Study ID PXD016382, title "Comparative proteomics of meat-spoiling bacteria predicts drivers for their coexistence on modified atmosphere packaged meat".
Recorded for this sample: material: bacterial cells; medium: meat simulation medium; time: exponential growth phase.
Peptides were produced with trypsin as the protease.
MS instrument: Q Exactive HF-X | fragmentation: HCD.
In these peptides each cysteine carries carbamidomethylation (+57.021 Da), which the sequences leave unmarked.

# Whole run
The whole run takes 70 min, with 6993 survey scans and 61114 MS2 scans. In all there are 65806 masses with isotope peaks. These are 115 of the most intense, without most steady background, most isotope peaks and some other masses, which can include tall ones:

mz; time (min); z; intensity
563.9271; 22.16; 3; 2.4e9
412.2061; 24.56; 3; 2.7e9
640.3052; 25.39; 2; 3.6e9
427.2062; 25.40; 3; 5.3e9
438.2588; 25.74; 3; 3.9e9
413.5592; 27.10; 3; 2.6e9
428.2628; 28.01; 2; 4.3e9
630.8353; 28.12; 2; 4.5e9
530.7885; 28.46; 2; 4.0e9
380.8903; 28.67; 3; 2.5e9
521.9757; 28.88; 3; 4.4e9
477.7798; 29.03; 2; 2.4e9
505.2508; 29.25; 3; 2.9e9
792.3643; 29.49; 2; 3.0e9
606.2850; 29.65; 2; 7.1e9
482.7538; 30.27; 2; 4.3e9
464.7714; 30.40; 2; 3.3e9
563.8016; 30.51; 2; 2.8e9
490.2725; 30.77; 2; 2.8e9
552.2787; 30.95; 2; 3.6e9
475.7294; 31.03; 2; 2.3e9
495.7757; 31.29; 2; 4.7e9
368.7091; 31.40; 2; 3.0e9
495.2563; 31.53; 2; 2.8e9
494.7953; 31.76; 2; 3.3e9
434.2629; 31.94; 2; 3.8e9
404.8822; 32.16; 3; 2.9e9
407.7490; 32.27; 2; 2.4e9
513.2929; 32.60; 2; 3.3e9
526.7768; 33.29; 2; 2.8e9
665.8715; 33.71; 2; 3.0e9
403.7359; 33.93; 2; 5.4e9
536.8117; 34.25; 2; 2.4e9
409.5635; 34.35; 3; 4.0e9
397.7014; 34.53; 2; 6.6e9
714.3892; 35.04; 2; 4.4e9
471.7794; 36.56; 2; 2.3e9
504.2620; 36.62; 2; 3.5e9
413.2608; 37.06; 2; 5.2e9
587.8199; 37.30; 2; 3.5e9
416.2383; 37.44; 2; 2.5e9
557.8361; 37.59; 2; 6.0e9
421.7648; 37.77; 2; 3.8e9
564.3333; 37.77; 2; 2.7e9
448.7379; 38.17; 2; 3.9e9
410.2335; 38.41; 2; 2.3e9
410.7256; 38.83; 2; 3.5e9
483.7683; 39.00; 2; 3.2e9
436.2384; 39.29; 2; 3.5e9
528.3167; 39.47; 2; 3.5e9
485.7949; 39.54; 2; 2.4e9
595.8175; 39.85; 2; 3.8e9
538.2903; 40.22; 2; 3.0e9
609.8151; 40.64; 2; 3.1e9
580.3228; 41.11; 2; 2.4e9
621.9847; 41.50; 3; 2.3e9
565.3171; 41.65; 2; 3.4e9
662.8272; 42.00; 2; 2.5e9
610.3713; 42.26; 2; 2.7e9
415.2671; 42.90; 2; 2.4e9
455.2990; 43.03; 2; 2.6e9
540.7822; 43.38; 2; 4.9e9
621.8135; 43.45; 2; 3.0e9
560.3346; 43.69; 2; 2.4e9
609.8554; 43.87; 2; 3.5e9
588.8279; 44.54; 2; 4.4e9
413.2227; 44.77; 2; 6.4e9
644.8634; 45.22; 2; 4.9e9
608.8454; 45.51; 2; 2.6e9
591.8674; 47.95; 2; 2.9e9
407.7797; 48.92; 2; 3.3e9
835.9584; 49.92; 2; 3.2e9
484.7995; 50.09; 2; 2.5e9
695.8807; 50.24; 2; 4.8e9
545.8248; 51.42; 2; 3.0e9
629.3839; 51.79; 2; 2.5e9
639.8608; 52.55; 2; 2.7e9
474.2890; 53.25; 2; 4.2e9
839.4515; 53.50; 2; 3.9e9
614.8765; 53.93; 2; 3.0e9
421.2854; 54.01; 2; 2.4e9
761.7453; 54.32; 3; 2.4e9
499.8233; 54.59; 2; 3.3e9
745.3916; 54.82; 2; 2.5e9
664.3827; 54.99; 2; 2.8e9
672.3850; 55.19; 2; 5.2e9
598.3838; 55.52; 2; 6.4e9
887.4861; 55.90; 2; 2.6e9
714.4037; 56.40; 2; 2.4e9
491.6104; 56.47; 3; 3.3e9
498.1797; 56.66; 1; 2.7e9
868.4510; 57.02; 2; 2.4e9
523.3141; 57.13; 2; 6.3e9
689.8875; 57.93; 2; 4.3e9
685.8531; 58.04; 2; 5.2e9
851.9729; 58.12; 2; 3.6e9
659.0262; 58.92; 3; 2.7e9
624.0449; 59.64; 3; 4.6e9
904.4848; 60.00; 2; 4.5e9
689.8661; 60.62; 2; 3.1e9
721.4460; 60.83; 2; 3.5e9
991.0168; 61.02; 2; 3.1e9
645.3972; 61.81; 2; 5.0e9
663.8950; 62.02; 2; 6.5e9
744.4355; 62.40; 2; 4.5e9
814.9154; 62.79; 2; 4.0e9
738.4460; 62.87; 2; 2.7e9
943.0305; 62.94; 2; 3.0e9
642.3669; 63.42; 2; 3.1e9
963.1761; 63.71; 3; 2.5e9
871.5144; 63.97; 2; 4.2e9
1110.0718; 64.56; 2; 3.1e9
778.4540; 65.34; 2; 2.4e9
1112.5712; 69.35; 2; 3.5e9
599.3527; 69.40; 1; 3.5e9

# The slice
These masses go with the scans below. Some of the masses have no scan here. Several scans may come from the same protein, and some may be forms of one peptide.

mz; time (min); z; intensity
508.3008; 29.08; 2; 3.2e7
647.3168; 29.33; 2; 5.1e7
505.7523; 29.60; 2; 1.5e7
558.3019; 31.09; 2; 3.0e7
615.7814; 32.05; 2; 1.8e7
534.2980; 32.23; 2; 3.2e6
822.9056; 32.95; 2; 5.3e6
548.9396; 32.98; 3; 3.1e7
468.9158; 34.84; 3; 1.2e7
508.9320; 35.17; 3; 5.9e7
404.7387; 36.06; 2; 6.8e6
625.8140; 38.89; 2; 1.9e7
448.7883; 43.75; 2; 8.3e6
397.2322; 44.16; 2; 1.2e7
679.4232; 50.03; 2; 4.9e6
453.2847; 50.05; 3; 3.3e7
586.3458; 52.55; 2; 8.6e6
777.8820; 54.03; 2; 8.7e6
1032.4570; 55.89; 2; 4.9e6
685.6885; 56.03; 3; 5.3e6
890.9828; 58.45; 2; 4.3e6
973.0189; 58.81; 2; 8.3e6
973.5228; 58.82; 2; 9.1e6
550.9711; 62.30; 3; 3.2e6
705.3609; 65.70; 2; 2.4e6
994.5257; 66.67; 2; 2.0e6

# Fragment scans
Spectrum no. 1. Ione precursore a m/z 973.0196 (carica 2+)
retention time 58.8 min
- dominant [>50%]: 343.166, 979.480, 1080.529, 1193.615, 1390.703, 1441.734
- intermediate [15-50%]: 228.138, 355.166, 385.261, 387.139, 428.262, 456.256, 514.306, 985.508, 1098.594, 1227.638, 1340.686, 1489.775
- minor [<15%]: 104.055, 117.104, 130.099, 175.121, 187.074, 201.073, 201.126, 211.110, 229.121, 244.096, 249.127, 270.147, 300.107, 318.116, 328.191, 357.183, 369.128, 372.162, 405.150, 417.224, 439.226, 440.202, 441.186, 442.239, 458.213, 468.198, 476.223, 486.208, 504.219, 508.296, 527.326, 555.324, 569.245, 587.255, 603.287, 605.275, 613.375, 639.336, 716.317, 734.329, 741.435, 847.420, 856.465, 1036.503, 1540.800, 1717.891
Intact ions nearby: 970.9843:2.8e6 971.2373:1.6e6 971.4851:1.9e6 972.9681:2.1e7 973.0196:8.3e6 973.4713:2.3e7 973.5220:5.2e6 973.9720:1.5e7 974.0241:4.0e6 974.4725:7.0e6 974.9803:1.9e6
Peptide call: VQDIVYELEDQVEPLR - 0.90
Annotation:
ion	m/z
y(1)	175.121
y(3)	385.261
y(4)	514.306
y(5)	613.375
y(6)	741.435
y(7)	856.465
y(8)	985.508
y(9)	1098.594
y(10)	1227.638
y(11)	1390.703
y(12)	1489.775
y(14)	1717.891
b(2)	228.138
b(3)	343.166
b(4)	456.256
b(5)	555.324
b(2)-NH3	211.110
b(4)-NH3	439.226
a(5)	527.326
int. DIV	328.191
int. QDI	357.183

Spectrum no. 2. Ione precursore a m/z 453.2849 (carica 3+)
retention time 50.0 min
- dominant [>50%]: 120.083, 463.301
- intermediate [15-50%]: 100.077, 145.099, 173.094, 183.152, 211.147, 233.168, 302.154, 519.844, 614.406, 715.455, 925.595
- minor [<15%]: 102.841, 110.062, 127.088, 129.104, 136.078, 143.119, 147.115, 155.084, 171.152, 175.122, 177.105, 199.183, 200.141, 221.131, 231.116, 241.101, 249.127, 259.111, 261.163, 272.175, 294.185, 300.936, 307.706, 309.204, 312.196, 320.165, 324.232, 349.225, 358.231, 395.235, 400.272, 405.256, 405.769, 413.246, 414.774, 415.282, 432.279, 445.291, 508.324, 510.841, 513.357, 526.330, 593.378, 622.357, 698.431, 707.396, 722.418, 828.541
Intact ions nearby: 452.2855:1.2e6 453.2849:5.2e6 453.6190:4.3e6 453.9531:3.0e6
Peptide call: ATFLPLTTIKPR - 0.95 / ATFLPITTIKPR - 0.05
Annotation (best match):
ion	m/z
y(1)	175.122
y(2)	272.175
y(3)	400.272
y(4)	513.357
y(5)	614.406
y(5)++	307.706
y(6)	715.455
y(6)++	358.231
y(7)	828.541
y(7)++	414.774
y(8)	925.595
y(8)++	463.301
y(9)++	519.844
y(10)++	593.378
b(2)	173.094
b(3)	320.165
y(6)-NH3	698.431
y(6)-H2O++	349.225
y(7)-H2O++	405.769
y(9)-H2O++	510.841
b(2)-H2O	155.084
b(3)-H2O	302.154
a(2)	145.099
int. LP-CO	183.152
int. LP	211.147
int. TF-CO	221.131
int. TF-H2O	231.116
int. FL-CO	233.168
int. TF	249.127
int. FL	261.163
int. PLT-H2O	294.185
int. PLT	312.196
int. LPL	324.232
int. PLTT	413.246
int. PLTTI	526.330
immonium F	120.083

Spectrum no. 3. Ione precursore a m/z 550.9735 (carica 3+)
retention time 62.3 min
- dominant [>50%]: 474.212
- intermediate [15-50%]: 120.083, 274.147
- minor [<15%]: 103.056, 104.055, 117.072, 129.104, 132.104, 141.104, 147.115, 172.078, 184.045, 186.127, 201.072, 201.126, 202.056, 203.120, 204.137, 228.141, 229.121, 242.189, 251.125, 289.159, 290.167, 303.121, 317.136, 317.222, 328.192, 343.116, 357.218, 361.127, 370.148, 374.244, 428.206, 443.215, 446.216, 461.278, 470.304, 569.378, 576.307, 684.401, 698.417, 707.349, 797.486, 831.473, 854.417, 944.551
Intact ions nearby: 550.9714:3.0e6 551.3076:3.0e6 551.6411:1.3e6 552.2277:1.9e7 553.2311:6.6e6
Peptide call: LKDIVDLFMDSGLGK - 0.99
Annotation:
ion	m/z
y(1)	147.115
y(2)	204.137
y(3)	317.222
y(4)	374.244
y(5)	461.278
y(6)	576.307
y(7)	707.349
y(8)	854.417
b(2)	242.189
b(3)	357.218
b(4)	470.304
b(5)	569.378
b(6)	684.401
b(7)	797.486
b(8)	944.551
y(1)-H2O	129.104
y(2)-H2O	186.127
int. DIV	328.192
immonium M	104.055
immonium F	120.083

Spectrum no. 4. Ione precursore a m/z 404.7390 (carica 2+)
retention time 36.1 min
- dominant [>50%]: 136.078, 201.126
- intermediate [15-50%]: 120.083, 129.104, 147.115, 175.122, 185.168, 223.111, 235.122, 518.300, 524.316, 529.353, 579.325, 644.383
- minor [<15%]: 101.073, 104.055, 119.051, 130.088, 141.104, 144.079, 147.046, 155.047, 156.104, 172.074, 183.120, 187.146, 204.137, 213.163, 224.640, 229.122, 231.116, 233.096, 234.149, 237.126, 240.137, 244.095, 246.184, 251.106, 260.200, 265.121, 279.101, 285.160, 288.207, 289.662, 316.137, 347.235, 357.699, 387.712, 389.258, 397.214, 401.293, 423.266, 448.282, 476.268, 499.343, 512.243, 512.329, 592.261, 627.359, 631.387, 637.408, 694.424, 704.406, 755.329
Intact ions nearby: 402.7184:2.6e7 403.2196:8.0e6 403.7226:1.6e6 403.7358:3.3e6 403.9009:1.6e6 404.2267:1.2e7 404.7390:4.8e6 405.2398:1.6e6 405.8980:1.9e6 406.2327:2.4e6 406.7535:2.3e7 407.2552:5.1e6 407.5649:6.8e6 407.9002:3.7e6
Peptide call: NGITYLK - 0.99
Annotation:
ion	m/z
y(1)	147.115
y(2)	260.200
y(3)	423.266
y(4)	524.316
y(6)	694.424
b(2)	172.074
b(3)	285.160
y(1)-H2O	129.104
y(1)-NH3	130.088
b(2)-NH3	155.047
a(2)	144.079
immonium Y	136.078

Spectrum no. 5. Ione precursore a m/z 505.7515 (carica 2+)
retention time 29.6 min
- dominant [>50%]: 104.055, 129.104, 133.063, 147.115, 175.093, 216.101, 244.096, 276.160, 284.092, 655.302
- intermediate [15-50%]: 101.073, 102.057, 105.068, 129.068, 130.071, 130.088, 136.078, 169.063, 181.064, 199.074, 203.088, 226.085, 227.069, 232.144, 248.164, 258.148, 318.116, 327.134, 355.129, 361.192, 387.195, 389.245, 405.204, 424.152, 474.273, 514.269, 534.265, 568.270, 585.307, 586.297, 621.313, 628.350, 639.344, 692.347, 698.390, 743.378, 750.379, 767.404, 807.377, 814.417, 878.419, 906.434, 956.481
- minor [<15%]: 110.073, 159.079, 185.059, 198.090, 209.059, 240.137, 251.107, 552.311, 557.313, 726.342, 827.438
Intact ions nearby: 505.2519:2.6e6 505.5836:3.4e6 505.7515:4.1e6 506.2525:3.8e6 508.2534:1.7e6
Peptide call: NEQSYLEK - 0.99
Annotation:
ion	m/z
y(1)	147.115
y(2)	276.160
y(3)	389.245
y(4)	552.311
y(5)	639.344
y(6)	767.404
b(2)	244.096
y(1)-H2O	129.104
y(1)-NH3	130.088
y(2)-H2O	258.148
y(6)-NH3	750.379
b(2)-H2O	226.085
b(2)-NH3	227.069
b(3)-NH3	355.129
a(2)	216.101
immonium Q	101.073
immonium E	102.057
immonium Y	136.078
Probably co-isolated: MADAM[Oxidation]IEGR (2+, m/z 505.23): b(2) 203.088, y(2) 232.144, b(3) 318.116, y(4) 474.273, y(5) 621.313, y(6) 692.347, y(7) 807.377, y(8) 878.419

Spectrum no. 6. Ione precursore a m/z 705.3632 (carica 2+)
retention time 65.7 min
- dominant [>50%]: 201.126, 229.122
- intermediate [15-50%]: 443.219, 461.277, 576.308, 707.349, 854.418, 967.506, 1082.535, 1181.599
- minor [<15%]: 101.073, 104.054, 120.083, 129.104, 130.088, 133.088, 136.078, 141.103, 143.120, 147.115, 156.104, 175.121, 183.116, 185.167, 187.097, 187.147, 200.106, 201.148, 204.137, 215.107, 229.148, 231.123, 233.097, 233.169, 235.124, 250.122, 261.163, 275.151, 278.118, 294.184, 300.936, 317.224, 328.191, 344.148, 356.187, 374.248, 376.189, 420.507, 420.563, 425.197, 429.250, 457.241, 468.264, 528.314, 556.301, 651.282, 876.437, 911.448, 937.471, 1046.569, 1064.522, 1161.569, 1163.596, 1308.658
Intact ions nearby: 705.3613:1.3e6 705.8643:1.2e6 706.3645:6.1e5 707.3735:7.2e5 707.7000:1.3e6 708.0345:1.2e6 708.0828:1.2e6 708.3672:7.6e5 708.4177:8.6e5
Compared with scan 3, the neutral mass is about 241.19 Da lighter. Shared peaks include scan 3's y(1), y(2), y(3), y(4), y(5), y(6), y(7) and y(8). Moved by the same mass: scan 3's b(4) to 229.122 (b(2) here), b(5) to 328.191 (b(3) here), b(6) to 443.219 (b(4) here), b(7) to 556.301 (b(5) here).
Peptide call: DIVDLFMDSGLGK - 0.99
Annotation:
ion	m/z
y(1)	147.115
y(2)	204.137
y(3)	317.224
y(4)	374.248
y(5)	461.277
y(6)	576.308
y(7)	707.349
y(8)	854.418
y(9)	967.506
y(10)	1082.535
y(11)	1181.599
b(2)	229.122
b(3)	328.191
b(4)	443.219
b(5)	556.301
y(1)-H2O	129.104
y(1)-NH3	130.088
y(10)-H2O	1064.522
y(11)-H2O	1163.596
a(2)	201.126
int. VD	215.107
int. LF-CO	233.169
int. LF	261.163
int. DLF	376.189
immonium M	104.054
immonium F	120.083

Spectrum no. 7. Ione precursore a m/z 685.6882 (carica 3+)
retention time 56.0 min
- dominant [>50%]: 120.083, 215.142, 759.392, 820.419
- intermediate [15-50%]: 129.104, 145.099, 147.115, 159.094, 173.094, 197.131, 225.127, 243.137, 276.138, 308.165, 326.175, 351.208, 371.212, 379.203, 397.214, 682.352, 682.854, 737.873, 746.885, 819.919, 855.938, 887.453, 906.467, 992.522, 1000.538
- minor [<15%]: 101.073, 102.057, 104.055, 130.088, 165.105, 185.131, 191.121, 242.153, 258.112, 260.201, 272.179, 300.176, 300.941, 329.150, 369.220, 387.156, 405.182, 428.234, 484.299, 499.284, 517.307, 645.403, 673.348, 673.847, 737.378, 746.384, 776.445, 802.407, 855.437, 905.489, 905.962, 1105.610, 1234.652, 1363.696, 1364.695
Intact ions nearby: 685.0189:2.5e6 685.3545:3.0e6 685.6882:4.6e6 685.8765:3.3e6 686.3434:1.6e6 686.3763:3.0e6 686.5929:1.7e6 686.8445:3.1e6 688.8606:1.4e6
Peptide call: ELTAFQEELSEMKEQLK via the M+2 peak - 0.99
Annotation:
ion	m/z
y(1)	147.115
y(2)	260.201
y(4)	517.307
y(5)	645.403
y(6)	776.445
y(7)	905.489
y(8)	992.522
y(9)	1105.610
y(10)	1234.652
y(11)	1363.696
y(11)++	682.352
y(12)++	746.384
y(13)++	819.919
y(14)++	855.437
y(15)++	905.962
b(2)	243.137
y(1)-H2O	129.104
y(1)-NH3	130.088
y(11)-H2O++	673.348
y(12)-H2O++	737.378
y(12)-NH3++	737.873
b(2)-H2O	225.127
b(3)-H2O	326.175
b(4)-H2O	397.214
a(1)	102.057
a(2)	215.142
int. TA-CO	145.099
int. TA	173.094
int. QL	242.153
int. QE	258.112
int. FQ	276.138
int. QEE	387.156
int. FQE	405.182
immonium Q	101.073
immonium M	104.055
immonium F	120.083
y(11)-H2O++ M+1	673.847
y(11)++ M+1	682.854
y(12)++ M+1	746.885
y(13)++ M+1	820.419
y(14)++ M+1	855.938
y(15)++ M+1	906.467
y(11) M+1	1364.695

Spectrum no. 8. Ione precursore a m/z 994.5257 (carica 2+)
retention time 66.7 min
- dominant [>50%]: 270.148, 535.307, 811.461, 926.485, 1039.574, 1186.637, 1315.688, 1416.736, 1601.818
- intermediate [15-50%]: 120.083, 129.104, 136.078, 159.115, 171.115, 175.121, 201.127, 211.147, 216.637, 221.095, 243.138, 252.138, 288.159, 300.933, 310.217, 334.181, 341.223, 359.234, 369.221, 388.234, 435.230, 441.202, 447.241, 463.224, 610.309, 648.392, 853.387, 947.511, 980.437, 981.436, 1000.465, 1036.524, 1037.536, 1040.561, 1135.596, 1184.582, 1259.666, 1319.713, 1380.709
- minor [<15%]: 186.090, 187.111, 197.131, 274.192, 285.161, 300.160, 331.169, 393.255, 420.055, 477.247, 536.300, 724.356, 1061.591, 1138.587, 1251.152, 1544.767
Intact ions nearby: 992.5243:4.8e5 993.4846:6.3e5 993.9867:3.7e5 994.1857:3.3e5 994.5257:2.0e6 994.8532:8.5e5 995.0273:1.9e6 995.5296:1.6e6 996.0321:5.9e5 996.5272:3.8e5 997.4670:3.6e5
Peptide call: ISSVGQTEFLDYLFNVR - 0.99
Annotation:
ion	m/z
y(1)	175.121
y(2)	274.192
y(3)	388.234
y(4)	535.307
y(5)	648.392
y(6)	811.461
y(7)	926.485
y(8)	1039.574
y(9)	1186.637
y(10)	1315.688
y(11)	1416.736
y(13)	1601.818
b(2)	201.127
b(3)	288.159
b(3)-H2O	270.148
b(4)-H2O	369.221
int. SV-CO	159.115
int. GQ	186.090
int. SV	187.111
int. VGQ	285.161
int. SSVG	331.169
immonium F	120.083
immonium Y	136.078
Probably co-isolated: YGIEPLVTINHFDTPVALFENYGGWK (3+, m/z 994.18): b(2) 221.095, b(3) 334.181, y(4) 447.241, b(4) 463.224, y(5) 610.309, y(6) 724.356, y(8) 1000.465, y(12) 1380.709

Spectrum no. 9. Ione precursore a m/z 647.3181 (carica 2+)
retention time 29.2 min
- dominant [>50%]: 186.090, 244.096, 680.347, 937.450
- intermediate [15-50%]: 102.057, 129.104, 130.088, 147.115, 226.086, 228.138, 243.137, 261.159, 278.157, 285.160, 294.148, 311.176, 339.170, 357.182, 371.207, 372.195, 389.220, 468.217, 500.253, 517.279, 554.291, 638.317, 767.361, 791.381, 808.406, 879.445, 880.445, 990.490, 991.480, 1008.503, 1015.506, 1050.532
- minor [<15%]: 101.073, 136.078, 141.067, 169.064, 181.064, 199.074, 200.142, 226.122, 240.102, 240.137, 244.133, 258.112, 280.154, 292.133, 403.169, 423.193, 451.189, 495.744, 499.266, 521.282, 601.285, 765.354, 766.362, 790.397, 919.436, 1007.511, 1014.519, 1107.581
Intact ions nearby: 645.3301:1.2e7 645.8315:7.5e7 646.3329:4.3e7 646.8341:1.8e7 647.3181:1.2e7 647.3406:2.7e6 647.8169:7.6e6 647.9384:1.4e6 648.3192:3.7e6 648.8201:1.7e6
Peptide call: ENLEQYQQNK - 0.99
Annotation:
ion	m/z
y(1)	147.115
y(2)	261.159
y(3)	389.220
y(4)	517.279
y(5)	680.347
y(6)	808.406
y(7)	937.450
y(8)	1050.532
b(2)	244.096
b(3)	357.182
y(1)-H2O	129.104
y(1)-NH3	130.088
y(2)-NH3	244.133
y(3)-H2O	371.207
y(3)-NH3	372.195
y(4)-H2O	499.266
y(4)-NH3	500.253
y(6)-NH3	791.381
y(7)-H2O	919.436
b(2)-H2O	226.086
b(3)-H2O	339.170
b(4)-H2O	468.217
a(1)	102.057
precursor-H2O++	638.317
int. NL-CO	200.142
int. NL	228.138
int. EQ-H2O	240.102
int. LE	243.137
int. EQ	258.112
int. QY	292.133
immonium Q	101.073
immonium Y	136.078

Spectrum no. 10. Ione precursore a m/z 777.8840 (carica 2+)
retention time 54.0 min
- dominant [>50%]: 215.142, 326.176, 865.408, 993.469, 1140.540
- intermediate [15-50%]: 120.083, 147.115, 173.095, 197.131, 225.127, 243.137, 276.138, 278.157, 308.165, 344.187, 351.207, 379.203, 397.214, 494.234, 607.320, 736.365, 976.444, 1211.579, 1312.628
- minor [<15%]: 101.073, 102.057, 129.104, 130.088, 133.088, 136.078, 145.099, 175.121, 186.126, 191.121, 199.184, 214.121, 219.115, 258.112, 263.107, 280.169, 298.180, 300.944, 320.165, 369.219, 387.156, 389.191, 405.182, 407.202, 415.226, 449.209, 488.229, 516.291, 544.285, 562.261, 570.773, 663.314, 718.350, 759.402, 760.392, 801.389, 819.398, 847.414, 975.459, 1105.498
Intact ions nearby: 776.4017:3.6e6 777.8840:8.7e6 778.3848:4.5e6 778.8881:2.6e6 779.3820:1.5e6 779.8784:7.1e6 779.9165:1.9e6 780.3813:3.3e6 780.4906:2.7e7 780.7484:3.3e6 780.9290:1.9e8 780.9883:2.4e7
Peptide call: ELTAFQEELSEMK - 0.99
Annotation:
ion	m/z
y(1)	147.115
y(2)	278.157
y(3)	407.202
y(4)	494.234
y(5)	607.320
y(6)	736.365
y(7)	865.408
y(8)	993.469
y(9)	1140.540
y(9)++	570.773
y(10)	1211.579
y(11)	1312.628
b(2)	243.137
b(3)	344.187
b(4)	415.226
b(7)	819.398
y(1)-H2O	129.104
y(1)-NH3	130.088
y(3)-H2O	389.191
y(6)-H2O	718.350
y(8)-H2O	975.459
y(8)-NH3	976.444
y(8)-H2O++	488.229
y(9)-NH3++	562.261
b(2)-H2O	225.127
b(3)-H2O	326.176
b(4)-H2O	397.214
b(5)-H2O	544.285
b(7)-H2O	801.389
a(1)	102.057
a(2)	215.142
int. TA-CO	145.099
int. TA	173.095
int. AF-CO	191.121
int. AF	219.115
int. QE	258.112
int. FQ	276.138
int. TAF	320.165
int. QEE	387.156
int. FQE	405.182
immonium Q	101.073
immonium F	120.083

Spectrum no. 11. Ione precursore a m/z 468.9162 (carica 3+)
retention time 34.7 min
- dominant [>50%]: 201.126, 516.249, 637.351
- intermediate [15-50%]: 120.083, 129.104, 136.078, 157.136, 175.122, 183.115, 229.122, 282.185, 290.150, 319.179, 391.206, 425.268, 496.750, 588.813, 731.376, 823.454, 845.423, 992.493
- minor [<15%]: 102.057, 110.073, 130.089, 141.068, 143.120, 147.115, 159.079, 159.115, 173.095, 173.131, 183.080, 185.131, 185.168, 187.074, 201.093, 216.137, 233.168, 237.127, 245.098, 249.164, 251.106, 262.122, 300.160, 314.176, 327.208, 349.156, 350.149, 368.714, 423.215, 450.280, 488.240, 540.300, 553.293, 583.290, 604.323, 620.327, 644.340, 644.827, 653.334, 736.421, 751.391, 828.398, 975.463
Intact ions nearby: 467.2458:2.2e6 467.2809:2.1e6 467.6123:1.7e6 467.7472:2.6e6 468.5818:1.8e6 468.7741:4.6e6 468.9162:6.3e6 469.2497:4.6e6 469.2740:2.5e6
Peptide call: VEAIFNSKPEDR - 0.99
Annotation:
ion	m/z
y(1)	175.122
y(2)	290.150
y(4)	516.249
y(5)	644.340
y(6)	731.376
y(7)	845.423
y(7)++	423.215
y(8)	992.493
y(8)++	496.750
y(9)++	553.293
y(10)++	588.813
y(11)++	653.334
b(2)	229.122
b(3)	300.160
y(3)-H2O++	201.093
y(7)-NH3	828.398
y(8)-NH3	975.463
y(8)-NH3++	488.240
y(11)-NH3++	644.827
a(2)	201.126
int. AI-CO	157.136
int. AI	185.131
int. SK	216.137
int. FN	262.122
int. EAI	314.176
int. FNS	349.156
immonium E	102.057
immonium F	120.083
Probably co-isolated: ISVPDHIR (2+, m/z 468.77): y(3) 425.268, y(4) 540.300, y(5) 637.351, y(6) 736.421, y(7) 823.454

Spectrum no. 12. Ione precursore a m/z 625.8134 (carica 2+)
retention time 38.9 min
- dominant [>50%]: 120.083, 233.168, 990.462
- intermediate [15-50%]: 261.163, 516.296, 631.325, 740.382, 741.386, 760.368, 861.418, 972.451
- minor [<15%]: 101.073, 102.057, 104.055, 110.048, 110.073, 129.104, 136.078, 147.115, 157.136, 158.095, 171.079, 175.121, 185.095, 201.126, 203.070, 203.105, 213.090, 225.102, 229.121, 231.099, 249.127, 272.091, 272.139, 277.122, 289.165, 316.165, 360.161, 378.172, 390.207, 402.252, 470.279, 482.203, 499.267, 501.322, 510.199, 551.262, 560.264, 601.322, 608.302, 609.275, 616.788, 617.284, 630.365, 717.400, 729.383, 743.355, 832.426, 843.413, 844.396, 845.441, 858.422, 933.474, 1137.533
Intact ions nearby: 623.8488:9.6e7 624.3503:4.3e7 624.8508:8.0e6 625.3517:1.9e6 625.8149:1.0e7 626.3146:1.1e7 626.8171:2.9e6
Peptide call: LFETEDNLNR - 0.99
Annotation:
ion	m/z
y(1)	175.121
y(2)	289.165
y(3)	402.252
y(4)	516.296
y(5)	631.325
y(5)++	316.165
y(6)	760.368
y(7)	861.418
y(8)	990.462
y(9)	1137.533
b(2)	261.163
b(3)	390.207
y(1)-NH3	158.095
y(2)-NH3	272.139
y(4)-NH3	499.267
y(7)-H2O	843.413
y(7)-NH3	844.396
y(8)-H2O	972.451
y(9)-H2O++	560.264
a(2)	233.168
int. ET-CO	203.105
int. ET-H2O	213.090
int. ET	231.099
int. FE-CO	249.127
int. FE	277.122
int. FET-H2O	360.161
int. FET	378.172
immonium E	102.057
immonium F	120.083
Probably co-isolated: RLEAMQESTDSEVQVR (3+, m/z 626.65): b(4) 470.279, y(4) 501.322, b(5) 601.322, y(5) 630.365, y(6) 717.400, b(6) 729.383, y(7) 832.426, b(7) 858.422, y(8) 933.474

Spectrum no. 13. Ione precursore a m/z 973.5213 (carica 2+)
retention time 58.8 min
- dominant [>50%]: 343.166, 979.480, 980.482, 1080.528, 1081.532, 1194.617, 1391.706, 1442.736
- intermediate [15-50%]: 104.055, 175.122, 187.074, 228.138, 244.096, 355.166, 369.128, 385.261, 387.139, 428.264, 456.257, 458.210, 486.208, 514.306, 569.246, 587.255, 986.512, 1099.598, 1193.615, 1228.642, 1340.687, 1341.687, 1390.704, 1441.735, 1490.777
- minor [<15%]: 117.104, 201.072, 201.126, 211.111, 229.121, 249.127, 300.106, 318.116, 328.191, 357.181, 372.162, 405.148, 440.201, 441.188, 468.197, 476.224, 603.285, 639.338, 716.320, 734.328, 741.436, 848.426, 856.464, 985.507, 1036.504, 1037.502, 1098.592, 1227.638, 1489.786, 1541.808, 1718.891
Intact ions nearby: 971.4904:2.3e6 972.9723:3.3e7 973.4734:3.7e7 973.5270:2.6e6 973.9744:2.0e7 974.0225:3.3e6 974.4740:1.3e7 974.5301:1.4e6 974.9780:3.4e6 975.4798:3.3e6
Peptide call: VQDIVYELEDQVEPLR via the M+1 peak - 0.99
Annotation:
ion	m/z
y(1)	175.122
y(3)	385.261
y(4)	514.306
y(6)	741.436
y(7)	856.464
y(8)	985.507
y(9)	1098.592
y(10)	1227.638
y(11)	1390.704
y(12)	1489.786
b(2)	228.138
b(3)	343.166
b(4)	456.257
b(2)-NH3	211.111
int. DIV	328.191
int. QDI	357.181
y(8) M+1	986.512
y(9) M+1	1099.598
y(10) M+1	1228.642
y(11) M+1	1391.706
y(12) M+1	1490.777

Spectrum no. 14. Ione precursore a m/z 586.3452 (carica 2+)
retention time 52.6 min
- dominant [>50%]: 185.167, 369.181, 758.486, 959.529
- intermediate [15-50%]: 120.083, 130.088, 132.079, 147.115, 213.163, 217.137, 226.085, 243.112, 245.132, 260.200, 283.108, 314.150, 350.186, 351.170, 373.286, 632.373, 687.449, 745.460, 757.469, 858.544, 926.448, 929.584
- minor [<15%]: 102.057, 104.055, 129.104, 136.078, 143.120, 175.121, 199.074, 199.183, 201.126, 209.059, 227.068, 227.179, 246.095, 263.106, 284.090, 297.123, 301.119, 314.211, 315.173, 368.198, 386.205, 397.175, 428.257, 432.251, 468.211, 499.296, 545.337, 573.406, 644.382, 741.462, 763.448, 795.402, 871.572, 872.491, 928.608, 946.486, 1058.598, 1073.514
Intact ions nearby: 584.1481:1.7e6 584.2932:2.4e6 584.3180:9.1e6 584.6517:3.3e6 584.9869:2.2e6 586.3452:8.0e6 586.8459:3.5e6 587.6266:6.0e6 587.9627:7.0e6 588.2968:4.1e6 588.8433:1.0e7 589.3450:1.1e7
Peptide call: NQALLSLGDLK - 0.99
Annotation:
ion	m/z
y(1)	147.115
y(2)	260.200
y(4)	432.251
y(5)	545.337
y(6)	632.373
y(7)	745.460
y(8)	858.544
y(9)	929.584
b(2)	243.112
b(3)	314.150
y(1)-H2O	129.104
y(1)-NH3	130.088
b(2)-NH3	226.085
b(3)-NH3	297.123
int. LLS	314.211

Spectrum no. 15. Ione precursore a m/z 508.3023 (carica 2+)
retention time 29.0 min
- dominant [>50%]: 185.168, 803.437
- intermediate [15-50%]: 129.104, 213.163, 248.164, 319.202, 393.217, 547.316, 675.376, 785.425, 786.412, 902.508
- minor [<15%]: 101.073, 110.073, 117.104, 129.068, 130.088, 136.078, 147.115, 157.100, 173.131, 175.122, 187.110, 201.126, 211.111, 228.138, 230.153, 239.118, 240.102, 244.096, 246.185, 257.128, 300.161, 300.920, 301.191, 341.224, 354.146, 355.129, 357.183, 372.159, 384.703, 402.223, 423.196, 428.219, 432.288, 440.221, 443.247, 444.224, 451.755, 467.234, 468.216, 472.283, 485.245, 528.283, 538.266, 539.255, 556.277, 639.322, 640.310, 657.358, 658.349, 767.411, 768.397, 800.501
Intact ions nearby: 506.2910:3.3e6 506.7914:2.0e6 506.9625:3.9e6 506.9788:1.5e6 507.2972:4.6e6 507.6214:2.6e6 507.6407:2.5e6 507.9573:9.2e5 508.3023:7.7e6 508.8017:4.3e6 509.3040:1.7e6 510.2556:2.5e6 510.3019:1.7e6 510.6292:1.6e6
Peptide call: IVQQDLATK - 0.99
Annotation:
ion	m/z
y(1)	147.115
y(2)	248.164
y(3)	319.202
y(4)	432.288
y(5)	547.316
y(6)	675.376
y(7)	803.437
y(7)++	402.223
y(8)	902.508
y(8)++	451.755
b(2)	213.163
b(3)	341.224
y(1)-H2O	129.104
y(1)-NH3	130.088
y(2)-H2O	230.153
y(3)-H2O	301.191
y(6)-NH3	658.349
y(7)-H2O	785.425
y(7)-NH3	786.412
y(7)-H2O++	393.217
y(8)-NH3++	443.247
a(2)	185.168
int. VQ	228.138
int. QD	244.096
int. QQ	257.128
int. DLA	300.161
int. QDL	357.183
int. QQD	372.159
int. QDLA	428.219
int. QQDL	485.245
immonium Q	101.073

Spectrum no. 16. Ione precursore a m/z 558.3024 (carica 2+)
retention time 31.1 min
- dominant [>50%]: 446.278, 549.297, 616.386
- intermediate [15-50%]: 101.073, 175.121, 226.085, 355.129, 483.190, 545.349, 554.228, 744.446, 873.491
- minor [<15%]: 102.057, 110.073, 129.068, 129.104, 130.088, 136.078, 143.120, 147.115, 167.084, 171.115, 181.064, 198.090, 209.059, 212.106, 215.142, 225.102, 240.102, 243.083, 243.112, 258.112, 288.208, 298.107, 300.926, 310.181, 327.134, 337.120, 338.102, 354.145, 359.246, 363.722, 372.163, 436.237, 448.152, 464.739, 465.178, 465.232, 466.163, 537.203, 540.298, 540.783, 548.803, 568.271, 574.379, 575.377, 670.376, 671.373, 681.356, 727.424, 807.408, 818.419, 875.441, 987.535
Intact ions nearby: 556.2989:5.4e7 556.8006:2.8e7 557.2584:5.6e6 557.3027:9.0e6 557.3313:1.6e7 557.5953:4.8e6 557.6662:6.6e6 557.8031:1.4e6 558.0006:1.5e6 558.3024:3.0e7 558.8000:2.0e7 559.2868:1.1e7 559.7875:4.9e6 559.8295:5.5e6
Peptide call: QNEQAVSALR - 0.99
Annotation:
ion	m/z
y(1)	175.121
y(2)	288.208
y(3)	359.246
y(4)	446.278
y(5)	545.349
y(6)	616.386
y(7)	744.446
y(8)	873.491
y(9)	987.535
b(2)	243.112
y(7)-NH3	727.424
y(7)-H2O++	363.722
b(2)-H2O	225.102
b(2)-NH3	226.085
b(3)-H2O	354.145
b(3)-NH3	355.129
b(4)-NH3	483.190
b(5)-NH3	554.228
a(1)	101.073
precursor-H2O++	549.297
int. AV-CO	143.120
int. AV	171.115
int. EQ-H2O	240.102
int. EQ	258.112
immonium E	102.057

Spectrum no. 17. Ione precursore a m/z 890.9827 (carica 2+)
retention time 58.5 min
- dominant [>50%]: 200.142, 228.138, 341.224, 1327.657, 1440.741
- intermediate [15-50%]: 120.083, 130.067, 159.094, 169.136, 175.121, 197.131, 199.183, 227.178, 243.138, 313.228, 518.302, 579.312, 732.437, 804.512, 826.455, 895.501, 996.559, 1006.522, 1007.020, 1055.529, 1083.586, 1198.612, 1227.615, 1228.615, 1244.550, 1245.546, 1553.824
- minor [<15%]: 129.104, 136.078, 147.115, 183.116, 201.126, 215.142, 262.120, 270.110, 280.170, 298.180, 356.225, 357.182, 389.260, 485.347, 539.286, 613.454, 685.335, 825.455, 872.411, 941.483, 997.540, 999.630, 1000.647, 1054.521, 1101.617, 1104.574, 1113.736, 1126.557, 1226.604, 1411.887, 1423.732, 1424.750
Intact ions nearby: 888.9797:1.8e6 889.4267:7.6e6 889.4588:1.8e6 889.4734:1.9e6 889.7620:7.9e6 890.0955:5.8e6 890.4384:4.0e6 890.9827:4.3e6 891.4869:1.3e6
Peptide call: NLLLEDSTYTIETLR - 0.99
Annotation:
ion	m/z
y(1)	175.121
y(3)	389.260
y(4)	518.302
y(6)	732.437
y(7)	895.501
y(8)	996.559
y(9)	1083.586
y(10)	1198.612
y(11)	1327.657
y(12)	1440.741
y(13)	1553.824
b(2)	228.138
b(3)	341.224
y(14)-NH3++	825.455
a(2)	200.142
a(3)	313.228
int. TI-H2O	197.131
int. LL-CO	199.183
int. TI	215.142
int. LL	227.178
int. LE	243.138
int. LLE	356.225
immonium Y	136.078

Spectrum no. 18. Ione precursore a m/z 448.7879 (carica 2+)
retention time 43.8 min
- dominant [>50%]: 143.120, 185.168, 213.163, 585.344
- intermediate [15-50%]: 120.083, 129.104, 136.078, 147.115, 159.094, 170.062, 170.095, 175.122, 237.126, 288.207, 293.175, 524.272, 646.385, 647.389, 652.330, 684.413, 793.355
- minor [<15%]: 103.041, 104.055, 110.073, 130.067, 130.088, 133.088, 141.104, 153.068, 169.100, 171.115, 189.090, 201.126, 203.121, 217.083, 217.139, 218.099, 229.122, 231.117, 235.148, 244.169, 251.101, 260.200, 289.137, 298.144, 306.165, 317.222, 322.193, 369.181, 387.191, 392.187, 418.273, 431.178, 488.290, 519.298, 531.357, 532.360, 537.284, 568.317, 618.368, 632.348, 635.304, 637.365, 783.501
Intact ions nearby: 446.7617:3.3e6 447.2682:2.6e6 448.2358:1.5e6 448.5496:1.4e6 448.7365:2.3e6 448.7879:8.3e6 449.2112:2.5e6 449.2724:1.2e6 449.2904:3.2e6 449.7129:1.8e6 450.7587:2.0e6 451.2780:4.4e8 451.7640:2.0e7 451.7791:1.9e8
Peptide call: IVVPAELR - 0.99
Annotation:
ion	m/z
y(1)	175.122
y(2)	288.207
y(4)	488.290
y(5)	585.344
y(5)++	293.175
y(6)	684.413
b(2)	213.163
y(5)-NH3	568.317
a(2)	185.168
int. PAE	298.144

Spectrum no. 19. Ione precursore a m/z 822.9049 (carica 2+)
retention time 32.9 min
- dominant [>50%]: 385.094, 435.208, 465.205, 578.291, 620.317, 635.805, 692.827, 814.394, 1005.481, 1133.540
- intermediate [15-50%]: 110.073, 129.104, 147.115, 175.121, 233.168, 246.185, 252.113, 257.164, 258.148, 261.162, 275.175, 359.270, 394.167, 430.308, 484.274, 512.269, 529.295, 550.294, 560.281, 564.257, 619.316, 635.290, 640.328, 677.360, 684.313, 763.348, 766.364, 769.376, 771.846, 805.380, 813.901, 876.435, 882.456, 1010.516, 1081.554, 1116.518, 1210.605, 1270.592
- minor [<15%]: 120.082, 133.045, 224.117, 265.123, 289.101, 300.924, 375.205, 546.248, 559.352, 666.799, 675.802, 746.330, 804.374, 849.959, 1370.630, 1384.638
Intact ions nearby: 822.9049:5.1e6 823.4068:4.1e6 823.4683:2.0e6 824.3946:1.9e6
Peptide call: LFNHQELQAECQK - 0.99
Annotation:
ion	m/z
y(1)	147.115
y(2)	275.175
y(3)	435.208
y(4)	564.257
y(5)	635.290
y(6)	763.348
y(7)	876.435
y(8)	1005.481
y(9)	1133.540
y(10)	1270.592
y(10)++	635.805
y(11)	1384.638
y(11)++	692.827
y(12)++	766.364
b(2)	261.162
b(3)	375.205
b(4)	512.269
b(5)	640.328
b(6)	769.376
b(7)	882.456
b(8)	1010.516
b(9)	1081.554
b(10)	1210.605
b(11)	1370.630
y(1)-H2O	129.104
y(2)-H2O	257.164
y(2)-NH3	258.148
y(4)-H2O	546.248
y(6)-NH3	746.330
y(9)-NH3	1116.518
y(11)-NH3++	684.313
a(2)	233.168
a(4)	484.274
precursor-H2O++	813.901
precursor-NH3++	814.394
int. NH-CO	224.117
int. NH	252.113
int. CQ	289.101
immonium H	110.073
immonium F	120.082
immonium C(cam)	133.045

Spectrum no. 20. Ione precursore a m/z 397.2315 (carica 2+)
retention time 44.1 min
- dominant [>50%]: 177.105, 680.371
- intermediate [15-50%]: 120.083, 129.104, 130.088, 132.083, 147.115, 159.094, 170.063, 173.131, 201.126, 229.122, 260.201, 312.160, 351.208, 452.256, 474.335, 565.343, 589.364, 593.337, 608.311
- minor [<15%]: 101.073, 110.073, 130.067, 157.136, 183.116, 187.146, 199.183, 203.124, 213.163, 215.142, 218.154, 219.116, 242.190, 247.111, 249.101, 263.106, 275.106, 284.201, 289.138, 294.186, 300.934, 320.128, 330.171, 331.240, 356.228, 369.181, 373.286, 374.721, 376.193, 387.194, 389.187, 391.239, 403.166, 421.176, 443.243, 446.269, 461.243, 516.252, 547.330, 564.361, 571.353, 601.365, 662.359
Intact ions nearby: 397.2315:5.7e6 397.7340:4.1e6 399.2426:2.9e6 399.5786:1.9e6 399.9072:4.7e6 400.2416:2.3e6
Peptide call: IDITGFK - 0.98
Annotation:
ion	m/z
y(1)	147.115
y(2)	294.186
y(3)	351.208
y(4)	452.256
y(5)	565.343
y(6)	680.371
b(2)	229.122
y(1)-H2O	129.104
y(1)-NH3	130.088
y(5)-H2O	547.330
y(6)-H2O	662.359
a(2)	201.126
int. DIT-H2O	312.160
int. DIT	330.171
int. DITG	387.194
immonium F	120.083

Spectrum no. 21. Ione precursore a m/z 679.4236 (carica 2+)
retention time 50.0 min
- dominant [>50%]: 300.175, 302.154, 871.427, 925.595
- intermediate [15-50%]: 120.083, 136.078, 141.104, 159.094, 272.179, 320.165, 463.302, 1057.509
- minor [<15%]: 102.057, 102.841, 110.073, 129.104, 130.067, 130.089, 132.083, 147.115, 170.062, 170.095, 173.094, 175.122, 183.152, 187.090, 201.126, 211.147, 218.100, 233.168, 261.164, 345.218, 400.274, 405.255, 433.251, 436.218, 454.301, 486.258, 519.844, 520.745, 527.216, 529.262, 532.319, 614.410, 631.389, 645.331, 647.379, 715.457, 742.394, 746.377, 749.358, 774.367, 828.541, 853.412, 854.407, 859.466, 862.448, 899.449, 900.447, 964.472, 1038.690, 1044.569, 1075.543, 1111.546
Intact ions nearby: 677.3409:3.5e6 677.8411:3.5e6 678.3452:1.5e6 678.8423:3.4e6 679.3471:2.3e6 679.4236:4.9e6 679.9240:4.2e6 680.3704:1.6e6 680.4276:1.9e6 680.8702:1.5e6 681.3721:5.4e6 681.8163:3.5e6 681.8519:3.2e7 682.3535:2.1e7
The same neutral mass as scan 2, at another charge and at about the same time. Shared peaks include that scan's y(2), y(3), y(5), y(6), y(7), y(8), y(8)++ and y(9)++.
Peptide call: ATFLPLTTIKPR - 0.95 / ATFLPITTIKPR - 0.05
Annotation (best match):
ion	m/z
y(1)	175.122
y(2)	272.179
y(3)	400.274
y(5)	614.410
y(6)	715.457
y(7)	828.541
y(8)	925.595
y(8)++	463.302
y(9)	1038.690
y(9)++	519.844
b(2)	173.094
b(3)	320.165
b(4)	433.251
y(8)-H2O++	454.301
b(3)-H2O	302.154
a(4)	405.255
immonium F	120.083

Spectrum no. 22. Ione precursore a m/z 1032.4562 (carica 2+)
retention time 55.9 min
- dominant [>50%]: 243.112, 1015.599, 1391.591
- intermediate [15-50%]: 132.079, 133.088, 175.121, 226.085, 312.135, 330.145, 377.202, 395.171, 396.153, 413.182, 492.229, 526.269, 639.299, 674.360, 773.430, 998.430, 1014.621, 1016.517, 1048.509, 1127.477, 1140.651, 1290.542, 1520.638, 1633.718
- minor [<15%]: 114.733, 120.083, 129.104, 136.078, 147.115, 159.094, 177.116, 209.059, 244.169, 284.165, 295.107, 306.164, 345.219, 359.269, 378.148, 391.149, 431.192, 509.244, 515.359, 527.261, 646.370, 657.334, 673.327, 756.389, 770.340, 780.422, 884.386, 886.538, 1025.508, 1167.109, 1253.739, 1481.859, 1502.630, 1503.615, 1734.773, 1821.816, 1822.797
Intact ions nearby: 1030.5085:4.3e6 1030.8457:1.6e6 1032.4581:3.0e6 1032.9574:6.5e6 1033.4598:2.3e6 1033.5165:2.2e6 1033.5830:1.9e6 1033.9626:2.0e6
Peptide call: NQSTLETYENNMFDAMR - 0.99
Annotation:
ion	m/z
y(1)	175.121
y(2)	306.164
y(3)	377.202
y(4)	492.229
y(5)	639.299
y(6)	770.340
y(7)	884.386
y(8)	998.430
y(9)	1127.477
y(10)	1290.542
y(11)	1391.591
y(12)	1520.638
y(13)	1633.718
y(14)	1734.773
y(15)	1821.816
b(2)	243.112
b(3)	330.145
b(4)	431.192
b(6)	673.327
y(12)-H2O	1502.630
y(12)-NH3	1503.615
b(2)-NH3	226.085
b(3)-H2O	312.135
b(4)-H2O	413.182
b(5)-H2O	526.269
immonium F	120.083
immonium Y	136.078

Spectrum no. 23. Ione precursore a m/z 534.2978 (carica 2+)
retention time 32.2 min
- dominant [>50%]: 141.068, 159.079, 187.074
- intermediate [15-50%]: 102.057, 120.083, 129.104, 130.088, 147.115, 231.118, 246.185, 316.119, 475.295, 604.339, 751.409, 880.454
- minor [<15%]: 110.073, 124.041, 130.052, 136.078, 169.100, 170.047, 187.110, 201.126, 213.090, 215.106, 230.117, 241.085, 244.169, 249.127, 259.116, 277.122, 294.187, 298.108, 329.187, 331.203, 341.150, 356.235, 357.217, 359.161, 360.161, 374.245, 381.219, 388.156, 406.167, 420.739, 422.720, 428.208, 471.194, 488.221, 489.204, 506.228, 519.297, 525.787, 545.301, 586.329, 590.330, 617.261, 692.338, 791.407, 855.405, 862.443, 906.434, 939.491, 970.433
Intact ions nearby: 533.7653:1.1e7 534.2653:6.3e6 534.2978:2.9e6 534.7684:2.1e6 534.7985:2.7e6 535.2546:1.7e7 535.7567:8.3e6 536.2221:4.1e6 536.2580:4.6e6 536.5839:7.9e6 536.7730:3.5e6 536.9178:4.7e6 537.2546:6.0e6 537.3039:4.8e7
Peptide call: not identified

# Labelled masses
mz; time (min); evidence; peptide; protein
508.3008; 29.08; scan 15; IVQQDLATK; smc
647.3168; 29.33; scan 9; ENLEQYQQNK; smc
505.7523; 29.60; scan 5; NEQSYLEK; smc
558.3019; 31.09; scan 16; QNEQAVSALR; smc
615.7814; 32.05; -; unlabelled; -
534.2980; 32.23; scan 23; unlabelled; -
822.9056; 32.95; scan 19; LFNHQELQAECQK; smc
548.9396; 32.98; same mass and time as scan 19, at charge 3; LFNHQELQAECQK; smc
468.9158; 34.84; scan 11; VEAIFNSKPEDR; smc
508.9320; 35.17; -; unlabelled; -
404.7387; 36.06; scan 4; NGITYLK; smc
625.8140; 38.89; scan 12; LFETEDNLNR; smc
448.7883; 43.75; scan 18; IVVPAELR; Bacterial membrane protein YfhO (A0A7Z8D0X4)
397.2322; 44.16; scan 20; IDITGFK; smc
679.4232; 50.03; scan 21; ATFLPLTTIKPR; smc
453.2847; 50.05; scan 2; ATFLPLTTIKPR; smc
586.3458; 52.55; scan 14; NQALLSLGDLK; Bacterial membrane protein YfhO (A0A7Z8D0X4)
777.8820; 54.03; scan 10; ELTAFQEELSEMK; smc
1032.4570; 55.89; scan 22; NQSTLETYENNMFDAMR; smc
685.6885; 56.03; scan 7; ELTAFQEELSEMKEQLK via the M+2 peak; smc
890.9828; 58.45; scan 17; NLLLEDSTYTIETLR; smc
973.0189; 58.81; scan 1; VQDIVYELEDQVEPLR; smc
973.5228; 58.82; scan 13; VQDIVYELEDQVEPLR via the M+1 peak; smc
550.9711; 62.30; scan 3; LKDIVDLFMDSGLGK; smc
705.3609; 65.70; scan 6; DIVDLFMDSGLGK; smc
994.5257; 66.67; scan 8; ISSVGQTEFLDYLFNVR; Bacterial membrane protein YfhO (A0A7Z8D0X4)

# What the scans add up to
- Scans 1, 2, 3, 4, 5, 6, 7, 9, 10, 11, 12, 13, 15, 16, 17, 19, 20, 21 and 22: 17 peptides of Chromosome partition protein Smc (smc, A0A7Z8CXQ5). These scans cover residues 6-12, 121-135, 146-157, 181-206, 247-273, 316-325, 368-382, 397-404, 443-481, 559-565 and 572-583 of its 1192 residues.
- Scans 8, 14 and 18: 3 peptides of Bacterial membrane protein YfhO (CKN69_00060, A0A7Z8D0X4). These scans cover residues 552-568, 628-635 and 681-691 of its 833 residues.